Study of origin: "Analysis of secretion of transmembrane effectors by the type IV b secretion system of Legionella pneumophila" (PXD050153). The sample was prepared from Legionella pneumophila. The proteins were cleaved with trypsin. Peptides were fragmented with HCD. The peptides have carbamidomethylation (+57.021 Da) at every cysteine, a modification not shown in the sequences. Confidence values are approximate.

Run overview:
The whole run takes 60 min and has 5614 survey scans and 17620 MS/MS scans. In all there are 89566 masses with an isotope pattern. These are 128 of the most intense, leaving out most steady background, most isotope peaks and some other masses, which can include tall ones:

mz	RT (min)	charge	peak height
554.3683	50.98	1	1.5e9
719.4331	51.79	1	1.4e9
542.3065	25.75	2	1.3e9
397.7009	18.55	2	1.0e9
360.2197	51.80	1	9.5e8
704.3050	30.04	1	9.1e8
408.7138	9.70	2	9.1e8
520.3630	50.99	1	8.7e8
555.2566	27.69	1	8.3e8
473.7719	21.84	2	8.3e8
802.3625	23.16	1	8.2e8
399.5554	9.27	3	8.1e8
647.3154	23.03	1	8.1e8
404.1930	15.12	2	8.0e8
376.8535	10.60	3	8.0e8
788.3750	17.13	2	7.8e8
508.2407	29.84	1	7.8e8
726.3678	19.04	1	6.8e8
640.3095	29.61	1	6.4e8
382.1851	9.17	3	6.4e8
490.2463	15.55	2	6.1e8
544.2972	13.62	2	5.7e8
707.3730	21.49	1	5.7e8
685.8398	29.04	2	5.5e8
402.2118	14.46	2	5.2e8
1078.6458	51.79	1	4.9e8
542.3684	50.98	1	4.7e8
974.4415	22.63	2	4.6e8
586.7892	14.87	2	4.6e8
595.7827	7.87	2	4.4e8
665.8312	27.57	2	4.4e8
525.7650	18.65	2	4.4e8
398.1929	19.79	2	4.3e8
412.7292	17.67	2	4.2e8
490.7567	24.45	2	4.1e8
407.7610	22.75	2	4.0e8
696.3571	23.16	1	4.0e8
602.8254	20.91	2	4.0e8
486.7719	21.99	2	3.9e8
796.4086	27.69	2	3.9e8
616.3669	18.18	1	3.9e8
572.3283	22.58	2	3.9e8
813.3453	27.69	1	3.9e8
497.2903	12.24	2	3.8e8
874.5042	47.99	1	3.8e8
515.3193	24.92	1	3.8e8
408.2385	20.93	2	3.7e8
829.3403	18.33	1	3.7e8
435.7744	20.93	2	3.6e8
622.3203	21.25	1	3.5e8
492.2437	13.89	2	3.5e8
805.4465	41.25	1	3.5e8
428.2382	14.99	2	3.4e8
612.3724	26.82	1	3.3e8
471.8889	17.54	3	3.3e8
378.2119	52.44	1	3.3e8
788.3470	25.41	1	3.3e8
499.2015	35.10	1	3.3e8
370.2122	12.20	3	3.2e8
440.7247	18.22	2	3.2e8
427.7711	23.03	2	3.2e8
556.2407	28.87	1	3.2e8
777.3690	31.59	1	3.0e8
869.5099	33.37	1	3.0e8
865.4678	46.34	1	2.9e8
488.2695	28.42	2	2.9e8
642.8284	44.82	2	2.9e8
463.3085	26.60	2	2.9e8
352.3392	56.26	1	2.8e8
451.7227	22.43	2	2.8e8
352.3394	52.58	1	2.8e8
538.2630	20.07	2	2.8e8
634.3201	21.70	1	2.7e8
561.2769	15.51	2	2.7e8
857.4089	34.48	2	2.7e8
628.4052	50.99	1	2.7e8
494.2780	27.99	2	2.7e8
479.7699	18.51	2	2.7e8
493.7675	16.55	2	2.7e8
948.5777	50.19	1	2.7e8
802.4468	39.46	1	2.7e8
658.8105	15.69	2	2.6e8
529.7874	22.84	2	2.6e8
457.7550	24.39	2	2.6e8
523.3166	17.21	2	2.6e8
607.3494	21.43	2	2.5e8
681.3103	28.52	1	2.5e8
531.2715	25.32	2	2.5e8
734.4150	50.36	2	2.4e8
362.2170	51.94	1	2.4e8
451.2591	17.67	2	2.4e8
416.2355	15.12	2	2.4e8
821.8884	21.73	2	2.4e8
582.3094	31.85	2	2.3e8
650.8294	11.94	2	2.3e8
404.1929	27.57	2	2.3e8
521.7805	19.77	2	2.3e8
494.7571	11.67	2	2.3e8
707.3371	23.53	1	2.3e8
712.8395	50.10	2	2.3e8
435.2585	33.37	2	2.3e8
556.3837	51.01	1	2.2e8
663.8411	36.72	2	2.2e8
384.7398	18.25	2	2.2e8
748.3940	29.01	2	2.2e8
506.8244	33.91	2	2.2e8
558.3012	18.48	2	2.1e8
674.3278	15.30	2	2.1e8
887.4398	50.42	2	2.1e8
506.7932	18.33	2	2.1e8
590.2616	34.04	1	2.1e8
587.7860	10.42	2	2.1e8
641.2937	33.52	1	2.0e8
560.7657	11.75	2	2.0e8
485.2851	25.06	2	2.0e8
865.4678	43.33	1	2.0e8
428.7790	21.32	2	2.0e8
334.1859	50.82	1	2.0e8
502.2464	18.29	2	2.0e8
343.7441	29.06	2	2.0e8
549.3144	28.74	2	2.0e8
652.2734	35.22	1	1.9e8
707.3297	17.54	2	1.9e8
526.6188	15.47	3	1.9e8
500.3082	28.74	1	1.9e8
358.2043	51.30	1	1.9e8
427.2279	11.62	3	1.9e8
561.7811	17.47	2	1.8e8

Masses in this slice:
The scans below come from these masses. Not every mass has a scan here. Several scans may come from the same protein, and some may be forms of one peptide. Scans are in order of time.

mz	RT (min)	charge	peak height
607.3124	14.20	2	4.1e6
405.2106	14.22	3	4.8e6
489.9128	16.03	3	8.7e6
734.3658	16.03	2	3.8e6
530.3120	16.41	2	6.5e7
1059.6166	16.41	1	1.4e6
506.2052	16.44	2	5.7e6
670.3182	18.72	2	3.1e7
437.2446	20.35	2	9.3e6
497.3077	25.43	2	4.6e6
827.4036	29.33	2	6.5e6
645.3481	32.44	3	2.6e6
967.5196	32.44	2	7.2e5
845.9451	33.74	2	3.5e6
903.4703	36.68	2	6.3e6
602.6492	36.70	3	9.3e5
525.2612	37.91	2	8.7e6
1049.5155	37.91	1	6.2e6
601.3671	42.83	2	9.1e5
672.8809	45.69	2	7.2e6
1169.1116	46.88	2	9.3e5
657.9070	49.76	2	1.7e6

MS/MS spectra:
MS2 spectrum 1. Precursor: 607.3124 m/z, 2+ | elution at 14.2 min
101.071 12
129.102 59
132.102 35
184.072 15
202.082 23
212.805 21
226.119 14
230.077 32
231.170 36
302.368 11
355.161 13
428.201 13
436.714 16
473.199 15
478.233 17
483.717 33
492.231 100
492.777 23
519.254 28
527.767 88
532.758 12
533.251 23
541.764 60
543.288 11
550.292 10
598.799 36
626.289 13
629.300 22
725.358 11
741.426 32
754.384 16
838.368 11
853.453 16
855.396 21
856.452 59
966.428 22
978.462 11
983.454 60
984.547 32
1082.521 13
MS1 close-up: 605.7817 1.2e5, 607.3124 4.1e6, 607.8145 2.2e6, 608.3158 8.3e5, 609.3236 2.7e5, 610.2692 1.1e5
Explained peaks:
132.102: y1 +L
231.170: y2 +V
741.426: y6
856.452: y7 +D
984.547: y8 +K
492.777: y8(2+)
550.292: y9(2+) +D
230.077: b2 +ND
473.199: b4 +KD
629.300: b5 +R
855.396: b7 +PE
428.201: b7(2+)
983.454: b8 +Q
492.231: b8(2+)
1082.521: b9 +V
541.764: b9(2+)
838.368: b7-NH3
966.428: b8-NH3
483.717: b8-NH3(2+)
532.758: b9-H2O(2+)
533.251: b9-NH3(2+)
202.082: a2
598.799: precursor-NH3(2+)
355.161: int. PEQ
101.071: immonium Q
First choice: NDKDRPEQVL
Confidence: 99%

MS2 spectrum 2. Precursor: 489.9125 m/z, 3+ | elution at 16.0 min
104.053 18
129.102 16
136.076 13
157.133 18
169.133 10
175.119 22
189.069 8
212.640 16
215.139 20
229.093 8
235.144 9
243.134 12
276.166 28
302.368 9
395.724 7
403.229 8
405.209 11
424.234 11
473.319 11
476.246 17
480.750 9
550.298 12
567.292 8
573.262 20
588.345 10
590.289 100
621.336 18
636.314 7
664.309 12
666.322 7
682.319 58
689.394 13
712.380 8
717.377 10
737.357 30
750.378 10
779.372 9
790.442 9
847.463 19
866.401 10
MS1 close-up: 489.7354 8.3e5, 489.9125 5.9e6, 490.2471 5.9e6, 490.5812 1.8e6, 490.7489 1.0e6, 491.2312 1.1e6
Explained peaks:
175.119: y1 +R
405.209: y3 +ET
476.246: y4 +A
590.289: y5 +N
567.292: b4
682.319: b5 +D
779.372: b6 +P
573.262: y5-NH3
664.309: b5-H2O
136.076: immonium Y
First choice: KFYQDPVNAETR
Confidence: 99%

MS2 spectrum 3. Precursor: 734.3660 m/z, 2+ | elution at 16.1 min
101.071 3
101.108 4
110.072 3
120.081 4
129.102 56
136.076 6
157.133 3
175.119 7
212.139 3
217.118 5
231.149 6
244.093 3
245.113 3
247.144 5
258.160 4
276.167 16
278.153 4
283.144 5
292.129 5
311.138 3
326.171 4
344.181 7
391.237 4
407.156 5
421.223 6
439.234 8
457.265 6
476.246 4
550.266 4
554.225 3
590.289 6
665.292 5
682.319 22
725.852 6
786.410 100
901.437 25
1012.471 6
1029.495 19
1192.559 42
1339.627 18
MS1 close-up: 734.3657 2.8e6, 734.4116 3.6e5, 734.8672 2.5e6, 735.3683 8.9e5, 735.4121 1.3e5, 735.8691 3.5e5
Same neutral mass as scan 2, in a different charge state and at about the same time. Shared peaks include scan 2's b5, y1, y4 and y5.
Explained peaks:
175.119: y1 +R
476.246: y4 +AET
590.289: y5 +N
786.410: y7 +PV
901.437: y8 +D
1029.495: y9 +Q
1339.627: y11 +FY
276.167: b2 +KF
439.234: b3 +Y
682.319: b5 +QD
1192.559: b10
1012.471: y9-NH3
258.160: b2-H2O
421.223: b3-H2O
550.266: b4-NH3
665.292: b5-NH3
101.108: a1
725.852: precursor-NH3(2+)
244.093: int. QD
283.144: int. FY-CO
292.129: int. YQ
311.138: int. FY
407.156: int. YQD
554.225: int. FYQD
101.071: immonium Q
120.081: immonium F
136.076: immonium Y
First choice: KFYQDPVNAETR
Confidence: 99%

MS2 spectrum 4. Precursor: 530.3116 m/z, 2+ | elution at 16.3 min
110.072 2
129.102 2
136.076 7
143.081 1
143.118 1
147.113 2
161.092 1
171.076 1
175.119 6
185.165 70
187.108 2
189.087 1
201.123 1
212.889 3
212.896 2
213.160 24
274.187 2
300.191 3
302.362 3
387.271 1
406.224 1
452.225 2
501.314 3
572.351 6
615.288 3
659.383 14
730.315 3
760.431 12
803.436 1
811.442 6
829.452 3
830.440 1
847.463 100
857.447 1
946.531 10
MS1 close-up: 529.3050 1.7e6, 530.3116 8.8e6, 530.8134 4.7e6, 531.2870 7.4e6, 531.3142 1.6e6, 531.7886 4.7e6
Explained peaks:
175.119: y1 +R
274.187: y2 +V
387.271: y3 +I
501.314: y4 +N
572.351: y5 +A
659.383: y6 +S
760.431: y7 +T
847.463: y8 +S
946.531: y9 +V
213.160: b2 +IV
300.191: b3 +S
829.452: y8-H2O
830.440: y8-NH3
185.165: a2
161.092: int. ST-CO
171.076: int. ST-H2O
187.108: int. VS
189.087: int. ST
First choice: IVSTSANIVR
Confidence: 99%

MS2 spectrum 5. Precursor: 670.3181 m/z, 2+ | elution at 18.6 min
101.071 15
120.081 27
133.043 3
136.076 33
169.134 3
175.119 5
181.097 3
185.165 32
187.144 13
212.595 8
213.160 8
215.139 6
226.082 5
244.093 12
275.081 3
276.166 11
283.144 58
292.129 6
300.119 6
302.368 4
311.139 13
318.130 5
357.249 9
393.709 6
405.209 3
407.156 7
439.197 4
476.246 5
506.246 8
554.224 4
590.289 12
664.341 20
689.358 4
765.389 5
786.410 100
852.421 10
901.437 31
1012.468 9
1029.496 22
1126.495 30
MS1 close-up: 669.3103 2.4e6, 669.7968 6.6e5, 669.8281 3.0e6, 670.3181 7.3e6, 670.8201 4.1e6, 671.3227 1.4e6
Relative to scan 2, this peptide measures about 128.09 Da lighter. Recurring here: scan 2's y1, y3, y4 and y5. Shifted by that mass: scan 2's b4 to 439.197 (b3 here), b5 to 554.224 (b4 here).
Explained peaks:
175.119: y1 +R
276.166: y2 +T
405.209: y3 +E
476.246: y4 +A
590.289: y5 +N
689.358: y6 +V
786.410: y7 +P
393.709: y7(2+)
901.437: y8 +D
1029.496: y9 +Q
311.139: b2 +FY
439.197: b3 +Q
554.224: b4 +D
1012.468: y9-NH3
506.246: y9-H2O(2+)
283.144: a2
244.093: int. QD
292.129: int. YQ
407.156: int. YQD
101.071: immonium Q
120.081: immonium F
136.076: immonium Y
First choice: FYQDPVNAETR
Confidence: 99%

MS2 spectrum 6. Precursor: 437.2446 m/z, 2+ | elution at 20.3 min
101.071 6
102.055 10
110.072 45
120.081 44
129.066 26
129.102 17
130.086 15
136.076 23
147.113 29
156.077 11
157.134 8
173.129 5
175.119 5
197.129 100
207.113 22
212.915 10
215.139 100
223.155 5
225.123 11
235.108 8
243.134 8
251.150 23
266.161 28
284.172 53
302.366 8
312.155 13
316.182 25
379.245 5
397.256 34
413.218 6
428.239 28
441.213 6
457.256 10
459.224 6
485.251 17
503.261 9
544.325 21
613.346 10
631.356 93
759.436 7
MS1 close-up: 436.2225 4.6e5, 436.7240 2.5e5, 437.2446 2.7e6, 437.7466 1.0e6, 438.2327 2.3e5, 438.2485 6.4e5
Explained peaks:
147.113: y1 +K
284.172: y2 +H
397.256: y3 +L
544.325: y4 +F
631.356: y5 +S
316.182: y5(2+)
243.134: b2 +EI
129.102: y1-H2O
130.086: y1-NH3
266.161: y2-H2O
379.245: y3-H2O
613.346: y5-H2O
225.123: b2-H2O
312.155: b3-H2O
459.224: b4-H2O
102.055: a1
215.139: a2
428.239: precursor-H2O(2+)
207.113: int. SF-CO
223.155: int. LH-CO
235.108: int. SF
251.150: int. LH
485.251: int. SFLH
110.072: immonium H
120.081: immonium F
First choice: EISFLHK
Confidence: 95%

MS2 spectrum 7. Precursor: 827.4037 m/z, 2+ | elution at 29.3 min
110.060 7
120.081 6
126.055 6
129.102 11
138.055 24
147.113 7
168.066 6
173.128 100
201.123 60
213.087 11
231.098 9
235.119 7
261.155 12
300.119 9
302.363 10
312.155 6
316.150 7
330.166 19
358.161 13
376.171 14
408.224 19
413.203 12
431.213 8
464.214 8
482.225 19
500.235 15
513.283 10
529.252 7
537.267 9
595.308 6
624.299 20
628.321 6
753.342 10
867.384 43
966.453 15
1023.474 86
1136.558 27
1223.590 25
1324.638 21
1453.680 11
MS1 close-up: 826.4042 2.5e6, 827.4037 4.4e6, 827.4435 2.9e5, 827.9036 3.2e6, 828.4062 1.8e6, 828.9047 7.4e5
Explained peaks:
147.113: y1 +K
261.155: y2 +N
408.224: y3 +F
537.267: y4 +E
624.299: y5 +S
753.342: y6 +E
867.384: y7 +N
966.453: y8 +V
1023.474: y9 +G
1136.558: y10 +L
1223.590: y11 +S
1324.638: y12 +T
1453.680: y13 +E
201.123: b2 +SI
330.166: b3 +E
431.213: b4 +T
129.102: y1-H2O
312.155: b3-H2O
413.203: b4-H2O
500.235: b5-H2O
173.128: a2
213.087: int. ET-H2O
231.098: int. ET
120.081: immonium F
First choice: SIETSLGVNESEFNK
Confidence: 99%

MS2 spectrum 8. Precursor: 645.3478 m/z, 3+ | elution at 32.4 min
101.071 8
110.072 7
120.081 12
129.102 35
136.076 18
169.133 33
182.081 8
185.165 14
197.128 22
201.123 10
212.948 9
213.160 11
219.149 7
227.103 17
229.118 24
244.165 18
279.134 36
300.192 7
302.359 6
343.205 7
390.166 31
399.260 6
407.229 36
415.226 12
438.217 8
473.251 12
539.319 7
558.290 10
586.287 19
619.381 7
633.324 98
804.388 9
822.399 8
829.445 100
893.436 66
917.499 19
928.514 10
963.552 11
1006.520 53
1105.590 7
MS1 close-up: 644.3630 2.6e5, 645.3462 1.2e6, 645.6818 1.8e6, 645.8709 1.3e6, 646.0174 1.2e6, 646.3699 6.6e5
Explained peaks:
244.165: y2 +PK
407.229: y3 +Y
633.324: y5 +PE
829.445: y7 +PV
415.226: y7(2+)
928.514: y8 +V
558.290: b5
822.399: b7 +YT
893.436: b8 +A
1006.520: b9 +I
1105.590: b10 +V
129.102: y1-H2O
804.388: b7-H2O
438.217: b8-H2O(2+)
169.133: int. VP-CO
185.165: int. IV-CO
197.128: int. VP
201.123: int. LS
213.160: int. IV
227.103: int. PE
390.166: int. PEY
586.287: int. PVPEY
136.076: immonium Y
First choice: KLSNDYTAIVPVPEYPK
Confidence: 99%

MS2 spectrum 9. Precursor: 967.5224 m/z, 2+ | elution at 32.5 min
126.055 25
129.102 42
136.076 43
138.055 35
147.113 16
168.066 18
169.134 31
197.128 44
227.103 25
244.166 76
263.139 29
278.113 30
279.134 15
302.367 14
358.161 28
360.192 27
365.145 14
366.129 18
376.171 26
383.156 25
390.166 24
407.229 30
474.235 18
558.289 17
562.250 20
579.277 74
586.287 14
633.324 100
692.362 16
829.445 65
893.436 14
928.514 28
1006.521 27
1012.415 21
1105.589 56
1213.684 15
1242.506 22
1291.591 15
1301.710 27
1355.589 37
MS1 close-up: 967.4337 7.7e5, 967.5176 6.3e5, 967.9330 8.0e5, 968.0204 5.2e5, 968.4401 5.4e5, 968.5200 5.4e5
The same neutral mass as scan 8, in a different charge state and at about the same time. Recurring here: scan 8's b8, b9, b10, y2, y3, y5, y7 and y8.
Explained peaks:
147.113: y1 +K
244.166: y2 +P
407.229: y3 +Y
633.324: y5 +PE
829.445: y7 +PV
928.514: y8 +V
1213.684: y11 +TAI
558.289: b5
893.436: b8 +YTA
1006.521: b9 +I
1105.589: b10 +V
1301.710: b12 +PV
129.102: y1-H2O
169.134: int. VP-CO
197.128: int. VP
227.103: int. PE
390.166: int. PEY
586.287: int. PVPEY
136.076: immonium Y
First choice: KLSNDYTAIVPVPEYPK
Confidence: 99%

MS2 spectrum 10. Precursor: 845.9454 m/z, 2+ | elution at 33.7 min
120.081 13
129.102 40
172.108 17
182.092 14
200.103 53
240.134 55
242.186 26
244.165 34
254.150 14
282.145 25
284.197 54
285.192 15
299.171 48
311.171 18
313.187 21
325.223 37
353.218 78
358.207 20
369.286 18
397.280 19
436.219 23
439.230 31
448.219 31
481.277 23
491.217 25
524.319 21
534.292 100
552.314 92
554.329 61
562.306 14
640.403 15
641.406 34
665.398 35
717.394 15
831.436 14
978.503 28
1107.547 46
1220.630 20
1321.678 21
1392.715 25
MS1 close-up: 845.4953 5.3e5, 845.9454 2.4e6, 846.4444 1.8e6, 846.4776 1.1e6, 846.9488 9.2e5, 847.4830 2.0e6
Explained peaks:
244.165: y2 +PK
358.207: y3 +N
554.329: y5 +PV
717.394: y6 +Y
831.436: y7 +N
978.503: y8 +F
1107.547: y9 +E
1220.630: y10 +I
1321.678: y11 +T
1392.715: y12 +A
200.103: b2 +QA
299.171: b3 +V
129.102: y1-H2O
182.092: b2-H2O
282.145: b3-NH3
172.108: a2
311.171: int. PVN
120.081: immonium F
First choice: QAVATIEFNYPVNPK
Confidence: 99%

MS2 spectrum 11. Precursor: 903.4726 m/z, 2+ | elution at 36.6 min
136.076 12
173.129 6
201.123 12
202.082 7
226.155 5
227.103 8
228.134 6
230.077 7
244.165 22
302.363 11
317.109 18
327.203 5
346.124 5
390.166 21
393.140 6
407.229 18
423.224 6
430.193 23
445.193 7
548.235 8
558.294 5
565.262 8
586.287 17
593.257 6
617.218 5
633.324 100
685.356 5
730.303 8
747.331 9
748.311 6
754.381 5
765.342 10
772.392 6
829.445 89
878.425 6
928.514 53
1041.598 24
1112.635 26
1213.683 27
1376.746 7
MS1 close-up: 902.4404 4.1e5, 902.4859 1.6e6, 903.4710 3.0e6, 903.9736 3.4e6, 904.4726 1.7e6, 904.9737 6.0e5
Compared with scan 8, the neutral mass is about 128.09 Da lighter. The peaks in common include that scan's y2, y3, y5, y7 and y8. Moved by the same mass: that scan's b5 to 430.193 (b4 here), b8 to 765.342 (b7 here), b9 to 878.425 (b8 here).
Explained peaks:
244.165: y2 +PK
407.229: y3 +Y
633.324: y5 +PE
829.445: y7 +PV
928.514: y8 +V
1041.598: y9 +I
1112.635: y10 +A
1213.683: y11 +T
1376.746: y12 +Y
201.123: b2 +LS
430.193: b4 +ND
593.257: b5 +Y
765.342: b7 +TA
878.425: b8 +I
226.155: y2-H2O
747.331: b7-H2O
748.311: b7-NH3
173.129: a2
565.262: a5
202.082: int. SN
227.103: int. PE
230.077: int. ND
317.109: int. SND
390.166: int. PEY
393.140: int. NDY
423.224: int. PVPE
586.287: int. PVPEY
136.076: immonium Y
First choice: LSNDYTAIVPVPEYPK
Confidence: 99%

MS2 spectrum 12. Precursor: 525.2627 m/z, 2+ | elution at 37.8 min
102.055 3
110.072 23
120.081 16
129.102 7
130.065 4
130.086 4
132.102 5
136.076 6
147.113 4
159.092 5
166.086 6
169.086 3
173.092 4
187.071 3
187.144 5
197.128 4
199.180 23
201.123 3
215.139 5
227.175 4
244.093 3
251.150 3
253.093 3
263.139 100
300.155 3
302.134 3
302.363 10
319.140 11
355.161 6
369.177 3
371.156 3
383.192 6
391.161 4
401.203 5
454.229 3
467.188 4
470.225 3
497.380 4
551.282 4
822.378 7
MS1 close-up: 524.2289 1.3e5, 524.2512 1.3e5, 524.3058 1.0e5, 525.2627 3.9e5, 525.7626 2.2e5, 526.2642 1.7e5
Explained peaks:
166.086: y1 +F
263.139: y2 +P
187.071: b2 +AD
300.155: b3 +L
401.203: b4 +T
383.192: b4-H2O
454.229: b5-H2O
173.092: int. TA
187.144: int. LT-CO
197.128: int. VP
215.139: int. LT
302.134: int. TAE
102.055: immonium E
120.081: immonium F
First choice: ADLTAESVPF
Confidence: 99%

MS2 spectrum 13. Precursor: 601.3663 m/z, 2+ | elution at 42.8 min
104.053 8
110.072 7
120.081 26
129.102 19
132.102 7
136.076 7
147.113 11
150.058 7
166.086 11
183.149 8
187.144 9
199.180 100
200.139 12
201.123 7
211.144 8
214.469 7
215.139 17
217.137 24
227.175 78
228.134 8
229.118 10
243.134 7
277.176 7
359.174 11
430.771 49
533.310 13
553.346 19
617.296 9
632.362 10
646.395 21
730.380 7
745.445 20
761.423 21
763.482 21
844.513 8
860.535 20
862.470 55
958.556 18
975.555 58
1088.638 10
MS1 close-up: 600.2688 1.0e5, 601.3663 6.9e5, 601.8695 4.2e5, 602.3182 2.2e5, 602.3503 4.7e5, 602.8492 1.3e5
Explained peaks:
147.113: y1 +K
533.310: y5
646.395: y6 +L
761.423: y7 +D
862.470: y8 +T
975.555: y9 +I
1088.638: y10 +L
227.175: b2 +IL
129.102: y1-H2O
199.180: a2
187.144: int. IT-CO
201.123: int. DL-CO
215.139: int. IT
229.118: int. DL
104.053: immonium M
First choice: ILITDLGMVVK
Confidence: 99%

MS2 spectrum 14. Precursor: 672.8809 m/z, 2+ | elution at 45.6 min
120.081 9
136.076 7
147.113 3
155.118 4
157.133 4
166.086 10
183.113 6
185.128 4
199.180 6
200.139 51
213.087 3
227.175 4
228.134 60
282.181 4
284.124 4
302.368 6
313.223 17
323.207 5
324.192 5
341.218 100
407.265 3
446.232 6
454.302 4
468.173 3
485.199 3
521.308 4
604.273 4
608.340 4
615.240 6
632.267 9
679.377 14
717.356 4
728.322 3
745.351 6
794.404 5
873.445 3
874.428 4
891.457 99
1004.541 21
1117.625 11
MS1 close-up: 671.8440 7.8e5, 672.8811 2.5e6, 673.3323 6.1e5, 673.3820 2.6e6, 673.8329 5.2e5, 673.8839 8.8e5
Explained peaks:
147.113: y1 +K
407.265: y3 +FL
521.308: y4 +N
608.340: y5 +S
679.377: y6 +A
794.404: y7 +D
891.457: y8 +P
446.232: y8(2+)
1004.541: y9 +I
1117.625: y10 +L
228.134: b2 +NL
341.218: b3 +L
454.302: b4 +I
873.445: y8-H2O
874.428: y8-NH3
323.207: b3-H2O
324.192: b3-NH3
200.139: a2
313.223: a3
199.180: int. LL-CO
213.087: int. PD
227.175: int. LL
284.124: int. PDA
485.199: int. PDASN
632.267: int. PDASNF
120.081: immonium F
First choice: NLLIPDASNFLK
Confidence: 99%

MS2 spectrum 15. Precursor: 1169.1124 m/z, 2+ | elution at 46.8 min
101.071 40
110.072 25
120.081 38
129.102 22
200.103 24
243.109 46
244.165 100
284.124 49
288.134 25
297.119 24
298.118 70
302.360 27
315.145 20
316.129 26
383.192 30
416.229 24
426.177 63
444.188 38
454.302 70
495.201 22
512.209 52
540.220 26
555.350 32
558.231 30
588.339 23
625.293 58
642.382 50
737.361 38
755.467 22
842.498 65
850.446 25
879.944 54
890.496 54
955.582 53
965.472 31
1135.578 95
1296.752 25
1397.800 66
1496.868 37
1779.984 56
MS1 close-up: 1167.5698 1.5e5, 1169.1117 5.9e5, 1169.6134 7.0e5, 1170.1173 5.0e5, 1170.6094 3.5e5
Explained peaks:
244.165: y2 +PK
454.302: y4 +PL
555.350: y5 +T
642.382: y6 +S
755.467: y7 +L
842.498: y8 +S
955.582: y9 +L
1296.752: y12 +NNI
1397.800: y13 +T
1496.868: y14 +V
1779.984: y17 +PGE
890.496: y17(2+)
316.129: b2 +EW
444.188: b3 +Q
558.231: b4 +N
129.102: y1-H2O
298.118: b2-H2O
426.177: b3-H2O
540.220: b4-H2O
288.134: a2
243.109: int. QN
284.124: int. PGE
315.145: int. WQ
383.192: int. PGEV
101.071: immonium Q
First choice: EWQNPGEVTNNILSLSTPLPK
Confidence: 99%

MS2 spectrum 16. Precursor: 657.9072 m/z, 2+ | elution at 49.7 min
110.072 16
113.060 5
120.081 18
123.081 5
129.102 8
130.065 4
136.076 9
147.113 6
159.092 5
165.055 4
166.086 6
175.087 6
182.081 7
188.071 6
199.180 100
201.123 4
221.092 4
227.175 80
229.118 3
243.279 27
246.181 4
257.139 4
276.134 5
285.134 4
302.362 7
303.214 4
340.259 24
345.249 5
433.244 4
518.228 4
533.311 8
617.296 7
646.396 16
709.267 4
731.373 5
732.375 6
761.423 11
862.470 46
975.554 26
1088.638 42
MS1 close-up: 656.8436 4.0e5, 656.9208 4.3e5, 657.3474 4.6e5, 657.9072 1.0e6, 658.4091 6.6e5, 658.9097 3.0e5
Relative to scan 13, this peptide measures about 113.08 Da heavier. Recurring here: scan 13's b2, y1, y5, y6, y7, y8, y9 and y10.
Explained peaks:
147.113: y1 +K
246.181: y2 +V
345.249: y3 +V
533.311: y5 +GM
646.396: y6 +L
761.423: y7 +D
862.470: y8 +T
975.554: y9 +I
1088.638: y10 +L
227.175: b2 +LI
340.259: b3 +L
129.102: y1-H2O
199.180: a2
201.123: int. DL-CO
229.118: int. DL
First choice: LILITDLGMVVK
Confidence: 99%

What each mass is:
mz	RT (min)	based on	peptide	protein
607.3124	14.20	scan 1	NDKDRPEQVL	Alpha-2-macroglobulin (A0AAN5T038)
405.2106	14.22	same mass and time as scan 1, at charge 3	NDKDRPEQVL	Alpha-2-macroglobulin (A0AAN5T038)
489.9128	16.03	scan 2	KFYQDPVNAETR	Alpha-2-macroglobulin (A0AAN5T038)
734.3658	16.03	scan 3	KFYQDPVNAETR	Alpha-2-macroglobulin (A0AAN5T038)
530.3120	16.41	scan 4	IVSTSANIVR	Alpha-2-macroglobulin (A0AAN5T038)
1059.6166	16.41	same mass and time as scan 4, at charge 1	IVSTSANIVR	Alpha-2-macroglobulin (A0AAN5T038)
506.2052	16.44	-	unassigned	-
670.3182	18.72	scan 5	FYQDPVNAETR	Alpha-2-macroglobulin (A0AAN5T038)
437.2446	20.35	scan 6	EISFLHK	Alpha-2-macroglobulin (A0AAN5T038)
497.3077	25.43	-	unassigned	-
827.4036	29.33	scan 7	SIETSLGVNESEFNK	Alpha-2-macroglobulin (A0AAN5T038)
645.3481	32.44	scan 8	KLSNDYTAIVPVPEYPK	Alpha-2-macroglobulin (A0AAN5T038)
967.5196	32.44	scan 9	KLSNDYTAIVPVPEYPK	Alpha-2-macroglobulin (A0AAN5T038)
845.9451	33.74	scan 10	QAVATIEFNYPVNPK	Alpha-2-macroglobulin (A0AAN5T038)
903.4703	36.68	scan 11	LSNDYTAIVPVPEYPK	Alpha-2-macroglobulin (A0AAN5T038)
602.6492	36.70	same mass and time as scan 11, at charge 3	LSNDYTAIVPVPEYPK	Alpha-2-macroglobulin (A0AAN5T038)
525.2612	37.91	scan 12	ADLTAESVPF	Alpha-2-macroglobulin (A0AAN5T038)
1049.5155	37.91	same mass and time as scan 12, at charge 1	ADLTAESVPF	Alpha-2-macroglobulin (A0AAN5T038)
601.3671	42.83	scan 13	ILITDLGMVVK	Alpha-2-macroglobulin (A0AAN5T038)
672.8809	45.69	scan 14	NLLIPDASNFLK	Alpha-2-macroglobulin (A0AAN5T038)
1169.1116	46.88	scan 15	EWQNPGEVTNNILSLSTPLPK	Alpha-2-macroglobulin (A0AAN5T038)
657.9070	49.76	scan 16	LILITDLGMVVK	Alpha-2-macroglobulin (A0AAN5T038)

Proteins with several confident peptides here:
- Scans 1, 2, 3, 4, 5, 6, 7, 8, 9, 10, 11, 12, 13, 14, 15 and 16: 14 peptides of Alpha-2-macroglobulin (JBJ86_02540, A0AAN5T038). These scans cover residues 194-220, 238-247, 298-344, 368-388, 428-451 and 575-586 of its 1921 residues.